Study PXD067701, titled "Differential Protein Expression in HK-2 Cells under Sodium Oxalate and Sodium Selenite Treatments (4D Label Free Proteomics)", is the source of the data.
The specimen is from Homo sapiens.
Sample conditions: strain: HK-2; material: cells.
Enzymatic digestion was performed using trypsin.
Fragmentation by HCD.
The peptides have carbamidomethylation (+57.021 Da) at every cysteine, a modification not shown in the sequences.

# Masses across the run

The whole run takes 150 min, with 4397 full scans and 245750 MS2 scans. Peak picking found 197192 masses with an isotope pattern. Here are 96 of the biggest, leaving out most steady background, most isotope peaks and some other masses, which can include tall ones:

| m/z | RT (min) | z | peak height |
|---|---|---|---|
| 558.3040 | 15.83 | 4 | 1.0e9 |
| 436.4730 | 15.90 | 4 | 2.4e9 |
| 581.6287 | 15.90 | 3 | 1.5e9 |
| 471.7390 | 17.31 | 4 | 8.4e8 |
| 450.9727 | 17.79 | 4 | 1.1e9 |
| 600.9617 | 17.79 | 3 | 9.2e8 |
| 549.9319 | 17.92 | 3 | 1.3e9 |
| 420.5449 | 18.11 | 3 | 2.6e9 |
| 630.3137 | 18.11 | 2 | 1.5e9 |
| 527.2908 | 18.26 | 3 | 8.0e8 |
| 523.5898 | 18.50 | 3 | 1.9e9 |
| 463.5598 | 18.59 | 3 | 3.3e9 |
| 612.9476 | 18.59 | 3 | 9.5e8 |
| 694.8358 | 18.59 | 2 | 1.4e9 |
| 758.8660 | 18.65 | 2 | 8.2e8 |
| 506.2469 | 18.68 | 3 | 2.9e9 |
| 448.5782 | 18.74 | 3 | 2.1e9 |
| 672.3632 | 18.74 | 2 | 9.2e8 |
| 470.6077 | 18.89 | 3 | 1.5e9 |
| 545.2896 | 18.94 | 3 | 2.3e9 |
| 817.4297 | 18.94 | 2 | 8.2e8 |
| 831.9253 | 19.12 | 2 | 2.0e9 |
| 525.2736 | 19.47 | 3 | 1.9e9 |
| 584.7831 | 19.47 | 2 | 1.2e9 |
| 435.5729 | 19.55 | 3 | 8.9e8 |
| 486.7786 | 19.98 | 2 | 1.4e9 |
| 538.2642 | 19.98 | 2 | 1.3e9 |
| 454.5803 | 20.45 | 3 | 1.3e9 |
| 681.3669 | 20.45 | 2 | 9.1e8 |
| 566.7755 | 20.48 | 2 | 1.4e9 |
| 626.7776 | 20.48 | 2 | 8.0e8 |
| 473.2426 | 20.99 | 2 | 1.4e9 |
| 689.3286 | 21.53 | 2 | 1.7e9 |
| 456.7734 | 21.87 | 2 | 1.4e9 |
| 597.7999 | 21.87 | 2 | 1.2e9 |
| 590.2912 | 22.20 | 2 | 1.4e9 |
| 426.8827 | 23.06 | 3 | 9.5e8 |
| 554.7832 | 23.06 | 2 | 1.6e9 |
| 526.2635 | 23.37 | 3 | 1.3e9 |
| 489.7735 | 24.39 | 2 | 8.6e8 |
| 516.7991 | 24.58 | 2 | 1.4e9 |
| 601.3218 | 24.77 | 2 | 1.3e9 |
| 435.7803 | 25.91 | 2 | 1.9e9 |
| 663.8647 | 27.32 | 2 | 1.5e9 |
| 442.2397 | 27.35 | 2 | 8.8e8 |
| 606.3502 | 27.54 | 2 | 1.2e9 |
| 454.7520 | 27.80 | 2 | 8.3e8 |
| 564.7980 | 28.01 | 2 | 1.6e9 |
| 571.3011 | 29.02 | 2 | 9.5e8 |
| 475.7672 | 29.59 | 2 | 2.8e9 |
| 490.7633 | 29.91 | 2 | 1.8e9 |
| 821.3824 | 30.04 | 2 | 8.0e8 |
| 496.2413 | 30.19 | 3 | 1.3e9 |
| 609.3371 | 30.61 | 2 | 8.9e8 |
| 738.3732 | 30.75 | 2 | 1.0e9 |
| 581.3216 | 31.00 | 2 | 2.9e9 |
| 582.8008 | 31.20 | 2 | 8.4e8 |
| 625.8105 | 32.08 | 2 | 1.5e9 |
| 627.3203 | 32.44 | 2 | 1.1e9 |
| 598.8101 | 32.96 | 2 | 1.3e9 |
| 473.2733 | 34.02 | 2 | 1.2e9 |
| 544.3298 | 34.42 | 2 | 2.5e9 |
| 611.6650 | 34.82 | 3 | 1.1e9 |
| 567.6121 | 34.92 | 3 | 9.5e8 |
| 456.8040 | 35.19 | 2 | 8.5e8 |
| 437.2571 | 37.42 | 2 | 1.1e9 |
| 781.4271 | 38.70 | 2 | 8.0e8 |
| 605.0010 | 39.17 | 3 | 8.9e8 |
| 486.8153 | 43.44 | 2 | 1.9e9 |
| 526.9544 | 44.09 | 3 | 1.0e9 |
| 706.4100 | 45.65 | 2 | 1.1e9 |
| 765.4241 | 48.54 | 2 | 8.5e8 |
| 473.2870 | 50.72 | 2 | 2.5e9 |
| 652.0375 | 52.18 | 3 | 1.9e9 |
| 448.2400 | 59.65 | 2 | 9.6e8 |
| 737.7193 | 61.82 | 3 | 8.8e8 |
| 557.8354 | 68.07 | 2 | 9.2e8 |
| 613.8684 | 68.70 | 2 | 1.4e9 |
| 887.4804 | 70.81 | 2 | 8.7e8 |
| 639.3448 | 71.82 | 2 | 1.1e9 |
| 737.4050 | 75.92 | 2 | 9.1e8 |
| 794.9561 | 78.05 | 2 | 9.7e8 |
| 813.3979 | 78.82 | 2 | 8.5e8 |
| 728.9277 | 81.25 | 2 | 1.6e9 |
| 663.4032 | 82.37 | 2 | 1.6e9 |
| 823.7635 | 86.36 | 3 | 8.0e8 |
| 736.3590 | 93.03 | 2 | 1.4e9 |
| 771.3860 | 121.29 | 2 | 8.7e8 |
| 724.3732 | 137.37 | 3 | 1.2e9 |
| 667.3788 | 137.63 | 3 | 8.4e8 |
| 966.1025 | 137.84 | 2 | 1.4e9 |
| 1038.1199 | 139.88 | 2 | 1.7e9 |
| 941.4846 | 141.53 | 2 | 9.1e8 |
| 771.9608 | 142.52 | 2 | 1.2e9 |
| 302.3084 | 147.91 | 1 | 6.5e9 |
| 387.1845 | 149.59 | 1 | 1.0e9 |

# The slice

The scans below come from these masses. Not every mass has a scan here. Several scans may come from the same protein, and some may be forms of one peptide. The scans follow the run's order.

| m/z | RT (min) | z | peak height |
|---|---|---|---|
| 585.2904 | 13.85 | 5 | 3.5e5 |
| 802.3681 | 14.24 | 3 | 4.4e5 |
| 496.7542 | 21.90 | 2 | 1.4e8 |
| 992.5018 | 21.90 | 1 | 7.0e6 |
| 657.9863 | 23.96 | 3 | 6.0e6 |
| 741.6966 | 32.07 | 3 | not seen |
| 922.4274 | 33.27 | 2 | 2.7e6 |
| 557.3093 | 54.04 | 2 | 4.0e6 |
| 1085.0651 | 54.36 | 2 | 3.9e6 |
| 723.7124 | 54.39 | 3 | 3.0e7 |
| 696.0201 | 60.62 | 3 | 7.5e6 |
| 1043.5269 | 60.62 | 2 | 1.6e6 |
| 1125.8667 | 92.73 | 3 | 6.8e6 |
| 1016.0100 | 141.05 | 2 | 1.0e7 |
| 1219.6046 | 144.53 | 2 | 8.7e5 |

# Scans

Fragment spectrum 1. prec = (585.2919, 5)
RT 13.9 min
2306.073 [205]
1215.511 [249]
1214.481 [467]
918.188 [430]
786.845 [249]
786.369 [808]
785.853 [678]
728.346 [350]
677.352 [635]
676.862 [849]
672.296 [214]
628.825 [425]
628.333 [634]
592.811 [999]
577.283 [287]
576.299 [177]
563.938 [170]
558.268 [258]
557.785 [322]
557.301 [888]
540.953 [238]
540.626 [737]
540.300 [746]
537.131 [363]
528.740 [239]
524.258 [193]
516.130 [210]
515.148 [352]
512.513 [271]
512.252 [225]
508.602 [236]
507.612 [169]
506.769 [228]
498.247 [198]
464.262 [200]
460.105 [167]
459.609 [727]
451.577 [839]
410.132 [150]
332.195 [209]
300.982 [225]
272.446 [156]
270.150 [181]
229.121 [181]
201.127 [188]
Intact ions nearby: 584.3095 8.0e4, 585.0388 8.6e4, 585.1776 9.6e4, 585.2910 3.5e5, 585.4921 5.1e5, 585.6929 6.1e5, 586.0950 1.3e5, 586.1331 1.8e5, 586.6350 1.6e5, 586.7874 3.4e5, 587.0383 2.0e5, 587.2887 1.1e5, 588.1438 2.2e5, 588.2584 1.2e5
Ion assignments: 332.195 (y4); 728.346 (y8); 506.769 (y10²⁺); 557.301 (y11²⁺); 592.811 (y12²⁺); 628.333 (y13²⁺); 676.862 (y14²⁺); 451.577 (y14³⁺); 229.121 (b2); 785.853 (b15²⁺); 498.247 (y10-NH3²⁺); 201.127 (a2)
ID: VEKPGGQDKGSQEDDPAATQRPPSN[Deamidated]GGAK
How sure: medium

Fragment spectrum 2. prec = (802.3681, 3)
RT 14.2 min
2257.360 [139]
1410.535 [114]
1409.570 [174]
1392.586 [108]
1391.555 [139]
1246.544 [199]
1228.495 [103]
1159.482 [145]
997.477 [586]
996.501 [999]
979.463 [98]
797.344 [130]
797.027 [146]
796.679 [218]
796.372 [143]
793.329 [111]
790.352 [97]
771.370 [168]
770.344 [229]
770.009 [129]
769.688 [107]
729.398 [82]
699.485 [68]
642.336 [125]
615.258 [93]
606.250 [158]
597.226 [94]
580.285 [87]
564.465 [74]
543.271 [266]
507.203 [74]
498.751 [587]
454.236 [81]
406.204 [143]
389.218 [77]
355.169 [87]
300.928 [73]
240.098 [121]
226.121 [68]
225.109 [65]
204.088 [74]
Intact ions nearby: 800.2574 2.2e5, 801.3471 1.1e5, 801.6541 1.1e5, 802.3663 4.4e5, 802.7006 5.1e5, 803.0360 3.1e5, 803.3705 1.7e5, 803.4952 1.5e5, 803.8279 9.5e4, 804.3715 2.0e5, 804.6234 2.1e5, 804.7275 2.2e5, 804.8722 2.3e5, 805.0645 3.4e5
Ion assignments: 406.204 (y4); 543.271 (y5); 642.336 (y6); 771.370 (y7); 996.501 (y9); 498.751 (y9²⁺); 580.285 (y10²⁺); 1159.482 (b10); 1409.570 (b12); 979.463 (y9-NH3); 240.098 (b2-H2O); 507.203 (b9-H2O²⁺); 1228.495 (b11-H2O); 615.258 (b11-NH3²⁺); 1391.555 (b12-H2O); 796.372 (prec-H2O³⁺); 796.679 (prec-NH3³⁺); 226.121 (internal PQ); 454.236 (internal PQEV)
ID: EQSSYHGNQQSYPQEVHGSSR
How sure: fairly high

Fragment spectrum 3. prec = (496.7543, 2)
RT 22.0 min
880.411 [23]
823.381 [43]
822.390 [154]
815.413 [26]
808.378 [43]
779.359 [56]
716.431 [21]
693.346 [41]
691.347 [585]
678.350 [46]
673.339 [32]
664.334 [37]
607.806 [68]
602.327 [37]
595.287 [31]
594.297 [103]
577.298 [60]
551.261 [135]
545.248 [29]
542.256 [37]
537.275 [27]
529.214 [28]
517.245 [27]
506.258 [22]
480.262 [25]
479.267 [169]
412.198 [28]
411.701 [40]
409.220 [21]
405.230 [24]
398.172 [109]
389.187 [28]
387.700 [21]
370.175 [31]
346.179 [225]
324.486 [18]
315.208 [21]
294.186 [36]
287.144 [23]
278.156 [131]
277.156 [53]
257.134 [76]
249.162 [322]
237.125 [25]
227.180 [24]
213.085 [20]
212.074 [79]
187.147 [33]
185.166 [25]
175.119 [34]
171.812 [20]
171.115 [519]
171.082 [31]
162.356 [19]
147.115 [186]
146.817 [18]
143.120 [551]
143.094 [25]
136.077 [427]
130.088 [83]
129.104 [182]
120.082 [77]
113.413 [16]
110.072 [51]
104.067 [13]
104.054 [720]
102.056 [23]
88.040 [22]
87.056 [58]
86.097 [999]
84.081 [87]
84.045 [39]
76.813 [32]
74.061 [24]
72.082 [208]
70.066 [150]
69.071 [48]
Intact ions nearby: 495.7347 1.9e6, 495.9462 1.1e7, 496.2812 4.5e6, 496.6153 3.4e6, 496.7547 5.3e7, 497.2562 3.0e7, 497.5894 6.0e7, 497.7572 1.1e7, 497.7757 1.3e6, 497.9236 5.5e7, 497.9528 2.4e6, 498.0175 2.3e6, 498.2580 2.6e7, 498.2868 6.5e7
Ion assignments: 147.115 (y1); 294.186 (y2); 479.267 (y4); 594.297 (y5); 691.347 (y6); 346.179 (y6²⁺); 822.390 (y7); 411.701 (y7²⁺); 171.115 (b2); 129.104 (y1-H2O); 130.088 (y1-NH3); 277.156 (y2-NH3); 673.339 (y6-H2O); 143.120 (a2); 398.172 (internal PDGQ); 70.066 (imm P); 72.082 (imm V); 84.045 (imm Q-NH3); 84.081 (imm K-NH3); 88.040 (imm D); 104.054 (imm M); 120.082 (imm F)
ID: AVMPDGQFK
How sure: high

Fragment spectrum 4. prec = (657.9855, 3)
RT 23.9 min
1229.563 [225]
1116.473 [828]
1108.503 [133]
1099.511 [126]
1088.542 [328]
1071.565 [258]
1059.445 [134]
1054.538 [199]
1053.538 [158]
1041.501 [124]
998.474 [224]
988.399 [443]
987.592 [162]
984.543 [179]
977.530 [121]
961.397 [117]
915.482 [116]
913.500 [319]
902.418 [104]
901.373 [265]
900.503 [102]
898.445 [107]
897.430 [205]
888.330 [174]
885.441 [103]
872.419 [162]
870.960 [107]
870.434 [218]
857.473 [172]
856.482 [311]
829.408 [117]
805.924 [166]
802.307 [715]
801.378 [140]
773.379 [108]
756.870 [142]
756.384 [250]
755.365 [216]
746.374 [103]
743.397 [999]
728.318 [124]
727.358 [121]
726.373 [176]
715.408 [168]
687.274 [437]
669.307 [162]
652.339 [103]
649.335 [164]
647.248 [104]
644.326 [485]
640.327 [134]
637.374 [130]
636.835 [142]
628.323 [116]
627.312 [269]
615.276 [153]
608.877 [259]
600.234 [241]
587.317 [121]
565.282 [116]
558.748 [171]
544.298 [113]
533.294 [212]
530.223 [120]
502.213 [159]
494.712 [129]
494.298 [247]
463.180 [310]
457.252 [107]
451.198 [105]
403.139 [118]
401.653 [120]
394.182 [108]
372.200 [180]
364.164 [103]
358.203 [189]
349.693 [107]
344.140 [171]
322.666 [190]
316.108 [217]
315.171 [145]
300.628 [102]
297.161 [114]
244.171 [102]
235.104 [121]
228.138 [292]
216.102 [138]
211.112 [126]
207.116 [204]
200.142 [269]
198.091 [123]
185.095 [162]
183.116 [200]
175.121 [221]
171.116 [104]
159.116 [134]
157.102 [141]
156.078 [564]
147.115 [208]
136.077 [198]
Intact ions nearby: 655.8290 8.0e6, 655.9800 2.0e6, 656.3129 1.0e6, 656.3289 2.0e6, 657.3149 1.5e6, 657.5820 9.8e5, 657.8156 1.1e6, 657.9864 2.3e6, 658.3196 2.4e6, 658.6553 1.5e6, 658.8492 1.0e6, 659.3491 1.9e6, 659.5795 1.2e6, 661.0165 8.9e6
Ion assignments: 156.078 (y1); 316.108 (y2); 463.180 (y3); 600.234 (y4); 300.628 (y4²⁺); 687.274 (y5); 344.140 (y5²⁺); 802.307 (y6); 401.653 (y6²⁺); 901.373 (y7); 988.399 (y8); 494.712 (y8²⁺); 1059.445 (y9); 530.223 (y9²⁺); 1116.473 (y10); 1229.563 (y11); 615.276 (y11²⁺); 644.326 (b5); 322.666 (b5²⁺); 743.397 (b6); 372.200 (b6²⁺); 856.482 (b7); 913.500 (b8); 457.252 (b8²⁺); 984.543 (b9); 1071.565 (b10); 726.373 (b6-NH3); 1053.538 (b10-H2O); 1054.538 (b10-NH3); 746.374 (b14-H2O²⁺); 171.116 (internal IG); 198.091 (internal GAS-H2O); 200.142 (internal LN-CO); 216.102 (internal GAS); 228.138 (internal LN); 315.171 (internal GASV); 502.213 (internal NCQV)
ID: KLNCQVIGASVDSHFCH
How sure: high

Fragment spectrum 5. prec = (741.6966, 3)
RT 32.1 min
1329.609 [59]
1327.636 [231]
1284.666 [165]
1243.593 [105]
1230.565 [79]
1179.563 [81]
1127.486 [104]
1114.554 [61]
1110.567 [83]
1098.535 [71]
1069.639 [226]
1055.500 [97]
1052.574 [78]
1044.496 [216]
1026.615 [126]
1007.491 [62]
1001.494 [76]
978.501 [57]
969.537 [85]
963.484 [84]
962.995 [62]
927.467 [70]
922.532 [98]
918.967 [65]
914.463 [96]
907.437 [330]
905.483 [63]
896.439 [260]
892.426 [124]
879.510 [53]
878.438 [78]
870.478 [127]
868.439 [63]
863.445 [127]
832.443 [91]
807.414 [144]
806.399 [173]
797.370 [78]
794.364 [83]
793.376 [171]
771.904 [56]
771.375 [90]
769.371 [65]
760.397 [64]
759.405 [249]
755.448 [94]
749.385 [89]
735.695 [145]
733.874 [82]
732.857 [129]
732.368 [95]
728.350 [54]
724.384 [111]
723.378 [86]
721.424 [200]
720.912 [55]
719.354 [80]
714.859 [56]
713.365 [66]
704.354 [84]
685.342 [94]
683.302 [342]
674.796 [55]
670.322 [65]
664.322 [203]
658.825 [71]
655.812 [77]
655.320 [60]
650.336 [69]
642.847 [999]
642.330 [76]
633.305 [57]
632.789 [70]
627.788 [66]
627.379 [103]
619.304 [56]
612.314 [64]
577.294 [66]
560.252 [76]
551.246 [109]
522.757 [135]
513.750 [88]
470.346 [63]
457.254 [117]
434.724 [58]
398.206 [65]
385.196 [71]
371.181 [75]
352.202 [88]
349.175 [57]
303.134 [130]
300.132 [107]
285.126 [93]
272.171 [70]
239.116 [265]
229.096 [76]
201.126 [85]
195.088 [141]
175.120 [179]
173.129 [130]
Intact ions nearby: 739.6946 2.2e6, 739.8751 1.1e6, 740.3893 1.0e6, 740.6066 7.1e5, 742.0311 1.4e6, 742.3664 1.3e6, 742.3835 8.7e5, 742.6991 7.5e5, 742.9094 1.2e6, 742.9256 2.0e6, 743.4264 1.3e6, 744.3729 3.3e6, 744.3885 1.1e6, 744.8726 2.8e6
Ion assignments: 175.120 (y1); 719.354 (y6); 806.399 (y7); 907.437 (y8); 1044.496 (y9); 522.757 (y9²⁺); 1230.565 (y10); 1327.636 (y11); 664.322 (y11²⁺); 195.088 (b2); 285.126 (b5²⁺); 797.370 (b7); 896.439 (b8); 1179.563 (b10); 658.825 (b11²⁺); 513.750 (y9-H2O²⁺); 655.320 (y11-H2O²⁺); 655.812 (y11-NH3²⁺); 551.246 (b5-H2O); 878.438 (b8-H2O); 769.371 (a7); 868.439 (a8); 735.695 (prec-H2O³⁺)
ID: HGMKDDIVPWHTSMQVADR
How sure: high

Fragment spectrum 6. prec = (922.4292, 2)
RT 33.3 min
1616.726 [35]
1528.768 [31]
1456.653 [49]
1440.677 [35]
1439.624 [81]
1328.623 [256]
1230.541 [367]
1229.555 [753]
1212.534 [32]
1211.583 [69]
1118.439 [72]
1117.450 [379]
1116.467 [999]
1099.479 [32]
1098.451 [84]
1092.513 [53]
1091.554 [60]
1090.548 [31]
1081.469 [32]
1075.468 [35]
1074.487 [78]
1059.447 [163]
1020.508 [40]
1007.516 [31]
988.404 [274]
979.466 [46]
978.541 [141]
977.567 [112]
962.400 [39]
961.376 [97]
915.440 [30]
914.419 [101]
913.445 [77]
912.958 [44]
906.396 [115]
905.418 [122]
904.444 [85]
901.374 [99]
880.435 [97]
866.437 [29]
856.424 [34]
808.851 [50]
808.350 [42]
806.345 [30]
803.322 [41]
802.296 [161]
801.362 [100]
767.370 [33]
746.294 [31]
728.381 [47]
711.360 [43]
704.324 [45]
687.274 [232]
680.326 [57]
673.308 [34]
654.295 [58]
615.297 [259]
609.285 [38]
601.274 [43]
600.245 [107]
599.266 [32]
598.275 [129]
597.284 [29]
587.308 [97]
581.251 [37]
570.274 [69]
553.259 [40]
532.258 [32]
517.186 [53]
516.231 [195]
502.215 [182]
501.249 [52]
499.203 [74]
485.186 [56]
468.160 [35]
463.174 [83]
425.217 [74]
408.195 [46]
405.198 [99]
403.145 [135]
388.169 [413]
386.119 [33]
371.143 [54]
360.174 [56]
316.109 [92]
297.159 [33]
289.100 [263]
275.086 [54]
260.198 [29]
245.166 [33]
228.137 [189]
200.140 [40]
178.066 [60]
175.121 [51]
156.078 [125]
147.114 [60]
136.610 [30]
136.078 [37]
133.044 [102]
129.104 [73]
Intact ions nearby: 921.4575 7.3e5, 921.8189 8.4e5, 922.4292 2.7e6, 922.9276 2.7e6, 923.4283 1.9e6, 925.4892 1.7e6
Compared with scan 4, this peptide measures about 128.09 Da lighter. The peaks in common include scan 4's y4, y5, y6, y7, y8, y9, y10 and y11. Shifted by that mass: that scan's b5 to 516.231 (b4 here), b6 to 615.297 (b5 here), b7 to 728.381 (b6 here).
Ion assignments: 156.078 (y1); 316.109 (y2); 463.174 (y3); 600.245 (y4); 687.274 (y5); 802.296 (y6); 901.374 (y7); 988.404 (y8); 1059.447 (y9); 1116.467 (y10); 1229.555 (y11); 1328.623 (y12); 1456.653 (y13); 1616.726 (y14); 808.851 (y14²⁺); 228.137 (b2); 388.169 (b3); 516.231 (b4); 615.297 (b5); 728.381 (b6); 856.424 (b8); 1098.451 (y10-H2O); 1439.624 (y13-NH3); 371.143 (b3-NH3); 499.203 (b4-NH3); 597.284 (b5-H2O); 598.275 (b5-NH3); 711.360 (b6-NH3); 200.140 (a2); 360.174 (a3); 275.086 (internal NC); 289.100 (internal CQ); 403.145 (internal NCQ); 502.215 (internal NCQV); 133.044 (imm C(cam))
ID: LNCQVIGASVDSHFCH
How sure: high

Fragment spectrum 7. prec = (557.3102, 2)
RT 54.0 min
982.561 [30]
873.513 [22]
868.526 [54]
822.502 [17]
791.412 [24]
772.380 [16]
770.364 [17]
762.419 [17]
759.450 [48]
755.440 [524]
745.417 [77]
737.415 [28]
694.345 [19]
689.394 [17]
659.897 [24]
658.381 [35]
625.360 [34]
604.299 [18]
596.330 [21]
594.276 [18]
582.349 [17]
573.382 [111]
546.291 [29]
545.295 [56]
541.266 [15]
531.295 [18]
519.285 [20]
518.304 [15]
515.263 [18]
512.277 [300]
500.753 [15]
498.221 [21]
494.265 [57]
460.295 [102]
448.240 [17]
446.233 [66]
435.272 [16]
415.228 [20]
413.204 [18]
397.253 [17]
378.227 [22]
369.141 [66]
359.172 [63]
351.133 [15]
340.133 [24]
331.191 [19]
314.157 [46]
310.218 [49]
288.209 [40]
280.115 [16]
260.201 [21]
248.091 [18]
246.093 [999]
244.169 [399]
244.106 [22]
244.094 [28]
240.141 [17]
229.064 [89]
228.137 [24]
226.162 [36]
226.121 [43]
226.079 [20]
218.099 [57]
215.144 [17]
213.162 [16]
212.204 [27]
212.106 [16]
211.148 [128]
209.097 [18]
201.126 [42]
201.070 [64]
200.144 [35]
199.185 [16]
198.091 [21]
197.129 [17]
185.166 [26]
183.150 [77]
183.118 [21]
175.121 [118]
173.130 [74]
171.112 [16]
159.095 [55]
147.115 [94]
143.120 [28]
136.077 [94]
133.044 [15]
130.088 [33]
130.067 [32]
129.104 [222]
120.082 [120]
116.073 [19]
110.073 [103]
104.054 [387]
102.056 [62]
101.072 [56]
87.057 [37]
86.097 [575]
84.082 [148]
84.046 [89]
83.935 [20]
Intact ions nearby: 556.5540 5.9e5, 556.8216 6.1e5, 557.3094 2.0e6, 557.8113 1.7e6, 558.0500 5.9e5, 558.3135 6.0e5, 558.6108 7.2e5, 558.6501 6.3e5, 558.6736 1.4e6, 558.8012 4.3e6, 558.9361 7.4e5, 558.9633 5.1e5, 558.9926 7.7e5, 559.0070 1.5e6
Ion assignments: 147.115 (y1); 244.169 (y2); 446.233 (y4); 545.295 (y5); 658.381 (y6); 755.440 (y7); 378.227 (y7²⁺); 868.526 (y8); 982.561 (y9); 246.093 (b2); 359.172 (b3); 129.104 (y1-H2O); 130.088 (y1-NH3); 229.064 (b2-NH3); 737.415 (b7-H2O); 218.099 (a2); 183.150 (internal IP-CO); 185.166 (internal LV-CO); 211.148 (internal IP); 213.162 (internal LV); 228.137 (internal NI); 310.218 (internal PLV); 512.277 (internal PLVSD); 84.082 (imm K-NH3); 86.097 (imm L/I); 87.057 (imm N); 104.054 (imm M)
ID: MNIPLVSDPK
How sure: high

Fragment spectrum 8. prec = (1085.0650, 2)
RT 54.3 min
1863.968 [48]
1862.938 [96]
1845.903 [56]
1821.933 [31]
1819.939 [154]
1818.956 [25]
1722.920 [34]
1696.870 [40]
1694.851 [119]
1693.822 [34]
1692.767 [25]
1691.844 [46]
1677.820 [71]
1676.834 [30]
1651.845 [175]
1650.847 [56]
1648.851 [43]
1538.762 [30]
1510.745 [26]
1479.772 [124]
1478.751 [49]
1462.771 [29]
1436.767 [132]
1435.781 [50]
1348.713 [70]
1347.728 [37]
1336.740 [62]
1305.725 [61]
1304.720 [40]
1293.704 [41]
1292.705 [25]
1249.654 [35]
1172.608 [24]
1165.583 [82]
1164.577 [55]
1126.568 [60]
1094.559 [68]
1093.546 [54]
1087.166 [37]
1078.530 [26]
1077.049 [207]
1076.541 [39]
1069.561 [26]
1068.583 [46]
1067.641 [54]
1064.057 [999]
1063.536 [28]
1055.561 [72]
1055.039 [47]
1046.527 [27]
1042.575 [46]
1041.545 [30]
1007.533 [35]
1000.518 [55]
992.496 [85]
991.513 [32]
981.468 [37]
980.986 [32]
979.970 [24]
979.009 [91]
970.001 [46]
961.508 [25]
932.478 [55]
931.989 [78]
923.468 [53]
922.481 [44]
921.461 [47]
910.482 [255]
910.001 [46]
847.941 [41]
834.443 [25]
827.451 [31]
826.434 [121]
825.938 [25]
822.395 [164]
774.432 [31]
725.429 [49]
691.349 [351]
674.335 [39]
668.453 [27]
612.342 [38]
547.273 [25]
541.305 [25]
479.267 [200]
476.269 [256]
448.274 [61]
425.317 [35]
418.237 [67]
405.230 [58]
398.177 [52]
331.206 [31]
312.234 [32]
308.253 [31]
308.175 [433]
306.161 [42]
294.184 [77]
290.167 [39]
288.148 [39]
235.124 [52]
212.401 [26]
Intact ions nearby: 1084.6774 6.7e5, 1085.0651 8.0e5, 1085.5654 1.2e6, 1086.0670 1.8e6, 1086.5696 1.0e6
Compared with scan 3, this peptide measures about 1176.62 Da heavier. Recurring here: scan 3's y2, y4, y6 and y7. Shifted by that mass: scan 3's b2 to 1347.728 (b13 here).
Ion assignments: 294.184 (y2); 479.267 (y4); 691.349 (y6); 822.395 (y7); 921.461 (y8); 992.496 (y9); 1093.546 (y10); 547.273 (y10²⁺); 1164.577 (y11); 308.175 (b3); 405.230 (b4); 476.269 (b5); 834.443 (b8); 1347.728 (b13); 1478.751 (b14); 1676.834 (y15-NH3); 922.481 (y17-H2O²⁺); 290.167 (b3-H2O); 448.274 (a5); 1076.541 (prec-NH3²⁺); 306.161 (internal HPA)
ID: IGHPAPNFK[Carbamyl]ATAVMPDGQFK
How sure: fairly high

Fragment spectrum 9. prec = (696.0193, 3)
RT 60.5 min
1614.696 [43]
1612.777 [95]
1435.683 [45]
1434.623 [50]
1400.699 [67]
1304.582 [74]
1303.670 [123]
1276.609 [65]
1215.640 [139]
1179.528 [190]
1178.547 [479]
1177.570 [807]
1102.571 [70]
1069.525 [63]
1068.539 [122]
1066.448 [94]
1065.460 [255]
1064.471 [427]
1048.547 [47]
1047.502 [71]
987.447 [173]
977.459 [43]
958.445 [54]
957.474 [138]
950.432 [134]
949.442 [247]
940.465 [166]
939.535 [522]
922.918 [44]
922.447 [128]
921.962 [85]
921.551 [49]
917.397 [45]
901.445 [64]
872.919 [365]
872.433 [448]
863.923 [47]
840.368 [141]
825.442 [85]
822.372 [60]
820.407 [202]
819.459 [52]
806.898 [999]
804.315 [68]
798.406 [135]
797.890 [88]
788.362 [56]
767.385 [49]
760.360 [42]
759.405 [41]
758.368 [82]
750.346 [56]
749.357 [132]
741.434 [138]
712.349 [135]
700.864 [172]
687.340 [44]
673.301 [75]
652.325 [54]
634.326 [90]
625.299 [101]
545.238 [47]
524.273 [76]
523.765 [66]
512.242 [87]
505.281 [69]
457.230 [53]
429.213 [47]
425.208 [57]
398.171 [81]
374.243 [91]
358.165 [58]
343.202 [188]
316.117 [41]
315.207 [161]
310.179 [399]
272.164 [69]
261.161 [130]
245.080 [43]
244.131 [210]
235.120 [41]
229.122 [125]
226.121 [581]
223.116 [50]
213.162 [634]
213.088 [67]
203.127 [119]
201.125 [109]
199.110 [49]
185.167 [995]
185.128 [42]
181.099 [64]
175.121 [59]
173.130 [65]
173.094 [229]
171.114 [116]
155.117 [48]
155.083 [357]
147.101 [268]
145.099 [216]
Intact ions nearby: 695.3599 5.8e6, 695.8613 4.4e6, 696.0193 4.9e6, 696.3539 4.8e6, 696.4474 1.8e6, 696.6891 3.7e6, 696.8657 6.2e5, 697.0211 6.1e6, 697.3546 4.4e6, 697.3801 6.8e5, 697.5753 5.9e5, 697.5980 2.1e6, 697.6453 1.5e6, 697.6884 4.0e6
Ion assignments: 310.179 (y2); 425.208 (y3); 512.242 (y4); 712.349 (y6); 825.442 (y7); 940.465 (y8); 1068.539 (y9); 1215.640 (y10); 1400.699 (y12); 700.864 (y12²⁺); 758.368 (y13²⁺); 1612.777 (y14); 806.898 (y14²⁺); 872.433 (y15²⁺); 921.962 (y16²⁺); 957.474 (y17²⁺); 173.094 (b2); 244.131 (b3); 343.202 (b4); 922.447 (y8-H2O); 749.357 (y13-H2O²⁺); 797.890 (y14-H2O²⁺); 863.923 (y15-NH3²⁺); 155.083 (b2-H2O); 226.121 (b3-H2O); 145.099 (a2); 315.207 (a4); 272.164 (internal TAV); 398.171 (internal PDGQ); 545.238 (internal PDGQF)
ID: ATAVMPDGQFKDISLSDYK
How sure: high

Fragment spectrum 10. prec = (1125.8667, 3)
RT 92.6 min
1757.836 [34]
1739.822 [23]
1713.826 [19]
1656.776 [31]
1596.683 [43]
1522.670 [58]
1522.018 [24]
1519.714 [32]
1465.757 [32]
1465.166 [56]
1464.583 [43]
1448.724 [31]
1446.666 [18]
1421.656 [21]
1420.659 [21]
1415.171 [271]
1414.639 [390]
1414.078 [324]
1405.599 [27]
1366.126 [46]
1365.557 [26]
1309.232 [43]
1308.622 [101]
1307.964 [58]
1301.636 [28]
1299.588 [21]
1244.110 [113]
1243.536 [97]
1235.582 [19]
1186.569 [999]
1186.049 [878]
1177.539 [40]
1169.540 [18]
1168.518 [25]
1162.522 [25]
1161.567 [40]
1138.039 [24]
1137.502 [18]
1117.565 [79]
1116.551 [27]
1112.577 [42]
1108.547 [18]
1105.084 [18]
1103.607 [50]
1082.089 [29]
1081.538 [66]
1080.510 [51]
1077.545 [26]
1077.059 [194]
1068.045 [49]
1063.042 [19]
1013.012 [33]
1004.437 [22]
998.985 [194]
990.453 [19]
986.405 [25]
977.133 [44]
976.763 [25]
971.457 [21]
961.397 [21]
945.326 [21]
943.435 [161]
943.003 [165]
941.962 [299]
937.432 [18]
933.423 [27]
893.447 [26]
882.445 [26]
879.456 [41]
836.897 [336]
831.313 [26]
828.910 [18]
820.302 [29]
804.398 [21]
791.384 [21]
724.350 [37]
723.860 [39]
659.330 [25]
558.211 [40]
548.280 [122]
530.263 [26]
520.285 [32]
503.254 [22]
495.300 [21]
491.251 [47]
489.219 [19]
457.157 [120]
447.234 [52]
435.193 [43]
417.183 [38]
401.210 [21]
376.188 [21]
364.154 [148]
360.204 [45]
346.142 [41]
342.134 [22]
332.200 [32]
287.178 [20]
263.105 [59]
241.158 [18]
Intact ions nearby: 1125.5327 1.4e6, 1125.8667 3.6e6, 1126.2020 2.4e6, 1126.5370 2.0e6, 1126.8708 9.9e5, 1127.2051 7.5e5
Ion assignments: 360.204 (y3); 1161.567 (y11); 659.330 (y12²⁺); 1446.666 (y13); 723.860 (y13²⁺); 836.897 (y15²⁺); 893.447 (y16²⁺); 941.962 (y17²⁺); 998.985 (y18²⁺); 1080.510 (y19²⁺); 1138.039 (y20²⁺); 1186.569 (y21²⁺); 1308.622 (y23²⁺); 1366.126 (y24²⁺); 1414.639 (y25²⁺); 1465.166 (y26²⁺); 1522.670 (y27²⁺); 332.200 (b3); 447.234 (b4); 548.280 (b5); 1004.437 (b9); 933.423 (y8-NH3); 990.453 (y9-NH3); 1177.539 (y21-H2O²⁺); 1235.582 (y22-NH3²⁺); 1299.588 (y23-H2O²⁺); 1405.599 (y25-H2O²⁺); 530.263 (b5-H2O); 986.405 (b9-H2O); 342.134 (internal PDE); 346.142 (internal FDT-H2O); 364.154 (internal FDT); 376.188 (internal IFD); 457.157 (internal PDED)
ID: AIFDTPDEDPN[Deamidated]YNPLPEERPGGFAWGEGQR
How sure: fairly high

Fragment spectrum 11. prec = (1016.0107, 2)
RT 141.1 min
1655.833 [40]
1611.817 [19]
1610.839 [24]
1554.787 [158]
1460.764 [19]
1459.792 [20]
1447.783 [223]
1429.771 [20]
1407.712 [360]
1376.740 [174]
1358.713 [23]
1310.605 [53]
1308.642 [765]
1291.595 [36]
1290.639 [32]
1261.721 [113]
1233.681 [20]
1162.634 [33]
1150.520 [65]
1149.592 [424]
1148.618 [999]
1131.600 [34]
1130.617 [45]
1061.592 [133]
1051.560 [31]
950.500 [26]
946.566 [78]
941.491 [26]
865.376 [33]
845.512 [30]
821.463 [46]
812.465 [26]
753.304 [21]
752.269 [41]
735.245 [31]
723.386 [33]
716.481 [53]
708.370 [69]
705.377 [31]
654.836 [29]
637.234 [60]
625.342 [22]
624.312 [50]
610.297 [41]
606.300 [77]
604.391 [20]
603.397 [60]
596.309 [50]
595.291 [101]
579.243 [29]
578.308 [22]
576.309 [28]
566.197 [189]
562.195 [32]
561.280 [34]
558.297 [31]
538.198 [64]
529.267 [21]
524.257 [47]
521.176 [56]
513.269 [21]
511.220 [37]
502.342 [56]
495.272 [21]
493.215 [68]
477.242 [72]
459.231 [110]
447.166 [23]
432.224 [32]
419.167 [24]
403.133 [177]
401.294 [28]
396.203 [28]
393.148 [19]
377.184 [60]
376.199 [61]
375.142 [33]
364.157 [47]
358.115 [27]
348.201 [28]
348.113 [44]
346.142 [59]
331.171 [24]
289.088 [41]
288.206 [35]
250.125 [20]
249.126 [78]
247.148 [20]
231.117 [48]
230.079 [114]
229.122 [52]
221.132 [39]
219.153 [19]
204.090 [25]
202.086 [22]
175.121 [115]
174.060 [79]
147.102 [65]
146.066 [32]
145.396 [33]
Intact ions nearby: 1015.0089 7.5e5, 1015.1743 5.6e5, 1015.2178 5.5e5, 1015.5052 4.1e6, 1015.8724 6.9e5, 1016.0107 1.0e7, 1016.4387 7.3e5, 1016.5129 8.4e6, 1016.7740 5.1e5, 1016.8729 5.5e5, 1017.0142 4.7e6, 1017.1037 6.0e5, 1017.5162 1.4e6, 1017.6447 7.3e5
Ion assignments: 175.121 (y1); 377.184 (y3); 524.257 (y4); 595.291 (y5); 708.370 (y6); 821.463 (y7); 950.500 (y8); 1051.560 (y9); 1148.618 (y10); 1308.642 (y11); 1407.712 (y12); 1554.787 (y13); 1655.833 (y14); 229.122 (b2); 477.242 (b4); 624.312 (b5); 723.386 (b6); 1290.639 (y11-H2O); 459.231 (b4-H2O); 606.300 (b5-H2O); 705.377 (b6-H2O); 348.201 (a3); 346.142 (internal DFT-H2O); 364.157 (internal DFT)
ID: LDFTFVCPTEIIAFSDR
How sure: high

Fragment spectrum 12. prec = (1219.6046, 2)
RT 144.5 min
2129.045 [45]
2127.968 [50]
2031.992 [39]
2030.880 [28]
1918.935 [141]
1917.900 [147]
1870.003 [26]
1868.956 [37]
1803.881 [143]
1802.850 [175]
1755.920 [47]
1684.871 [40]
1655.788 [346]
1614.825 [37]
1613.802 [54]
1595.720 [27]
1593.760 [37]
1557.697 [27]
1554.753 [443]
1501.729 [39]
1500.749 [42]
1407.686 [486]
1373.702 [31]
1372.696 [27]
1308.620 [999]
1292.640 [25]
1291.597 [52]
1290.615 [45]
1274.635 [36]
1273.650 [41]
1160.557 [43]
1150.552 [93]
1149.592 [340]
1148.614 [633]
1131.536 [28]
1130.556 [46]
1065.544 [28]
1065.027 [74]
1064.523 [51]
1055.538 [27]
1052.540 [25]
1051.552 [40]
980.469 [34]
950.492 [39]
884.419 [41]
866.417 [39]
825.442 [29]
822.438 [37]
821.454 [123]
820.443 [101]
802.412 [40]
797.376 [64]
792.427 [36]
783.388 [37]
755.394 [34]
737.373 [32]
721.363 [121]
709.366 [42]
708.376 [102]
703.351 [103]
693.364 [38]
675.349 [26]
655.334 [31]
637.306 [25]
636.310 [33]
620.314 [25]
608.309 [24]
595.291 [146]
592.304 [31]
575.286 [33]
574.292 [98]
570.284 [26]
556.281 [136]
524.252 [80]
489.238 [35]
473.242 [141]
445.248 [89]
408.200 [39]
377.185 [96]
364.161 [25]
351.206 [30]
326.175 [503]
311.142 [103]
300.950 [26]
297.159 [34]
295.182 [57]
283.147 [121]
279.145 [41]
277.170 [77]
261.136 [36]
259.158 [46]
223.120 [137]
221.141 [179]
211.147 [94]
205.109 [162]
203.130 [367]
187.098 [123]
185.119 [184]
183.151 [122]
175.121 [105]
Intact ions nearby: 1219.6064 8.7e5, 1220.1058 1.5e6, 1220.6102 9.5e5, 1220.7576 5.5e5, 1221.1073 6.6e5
Relative to scan 11, the neutral mass is about 407.19 Da heavier. Recurring here: scan 11's y6, y7, y8, y9, y10, y11, y12 and y13. Shifted by that mass: scan 11's b2 to 636.310 (b5 here), b4 to 884.419 (b7 here), b6 to 1130.556 (b9 here).
Ion assignments: 175.121 (y1); 377.185 (y3); 524.252 (y4); 595.291 (y5); 708.376 (y6); 821.454 (y7); 950.492 (y8); 1051.552 (y9); 1148.614 (y10); 1308.620 (y11); 1407.686 (y12); 1554.753 (y13); 1655.788 (y14); 1802.850 (y15); 1917.900 (y16); 1064.523 (y18²⁺); 311.142 (b2); 408.200 (b3); 636.310 (b5); 884.419 (b7); 1130.556 (b9); 1290.615 (y11-H2O); 1291.597 (y11-NH3); 1055.538 (y18-H2O²⁺); 866.417 (b7-H2O); 283.147 (a2); 608.309 (a5); 326.175 (internal PLD); 473.242 (internal PLDF); 489.238 (internal YPLD); 574.292 (internal PLDFT); 1065.027 (y18²⁺ iso1)
ID: FYPLDFTFVCPTEIIAFSDR
How sure: high

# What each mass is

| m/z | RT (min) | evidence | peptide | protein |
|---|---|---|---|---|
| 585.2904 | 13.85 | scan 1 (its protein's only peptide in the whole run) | VEKPGGQDKGSQEDDPAATQRPPSN[Deamidated]GGAK (uncertain) | TCF20, if the peptide is right (rests on one peptide) |
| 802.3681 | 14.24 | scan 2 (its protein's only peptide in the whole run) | EQSSYHGNQQSYPQEVHGSSR | TCF20 (rests on one peptide) |
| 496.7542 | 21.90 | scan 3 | AVMPDGQFK | PRDX1 |
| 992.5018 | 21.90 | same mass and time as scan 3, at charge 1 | AVMPDGQFK | PRDX1 |
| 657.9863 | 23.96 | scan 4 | KLNCQVIGASVDSHFCH | PRDX1 |
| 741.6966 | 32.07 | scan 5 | HGMKDDIVPWHTSMQVADR | ABHD10 |
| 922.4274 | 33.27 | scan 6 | LNCQVIGASVDSHFCH | PRDX1 |
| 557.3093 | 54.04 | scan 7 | MNIPLVSDPK | PRDX1 |
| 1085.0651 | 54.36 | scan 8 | IGHPAPNFK[Carbamyl]ATAVMPDGQFK | PRDX1 |
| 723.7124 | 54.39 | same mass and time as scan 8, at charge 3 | IGHPAPNFK[Carbamyl]ATAVMPDGQFK | PRDX1 |
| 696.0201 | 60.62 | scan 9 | ATAVMPDGQFKDISLSDYK | PRDX1 |
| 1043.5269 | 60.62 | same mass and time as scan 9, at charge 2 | ATAVMPDGQFKDISLSDYK | PRDX1 |
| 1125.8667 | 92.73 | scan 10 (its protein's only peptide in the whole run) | AIFDTPDEDPN[Deamidated]YNPLPEERPGGFAWGEGQR | DERL2 (rests on one peptide) |
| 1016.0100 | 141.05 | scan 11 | LDFTFVCPTEIIAFSDR | PRDX1 |
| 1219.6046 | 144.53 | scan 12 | FYPLDFTFVCPTEIIAFSDR | PRDX1 |

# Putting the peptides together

- Scans 3, 4, 6, 7, 8, 9, 11 and 12: 8 peptides of Peroxiredoxin-1 (PRDX1, Q06830). These scans cover residues 8-35, 43-62, 68-84 and 100-109 of its 199 residues.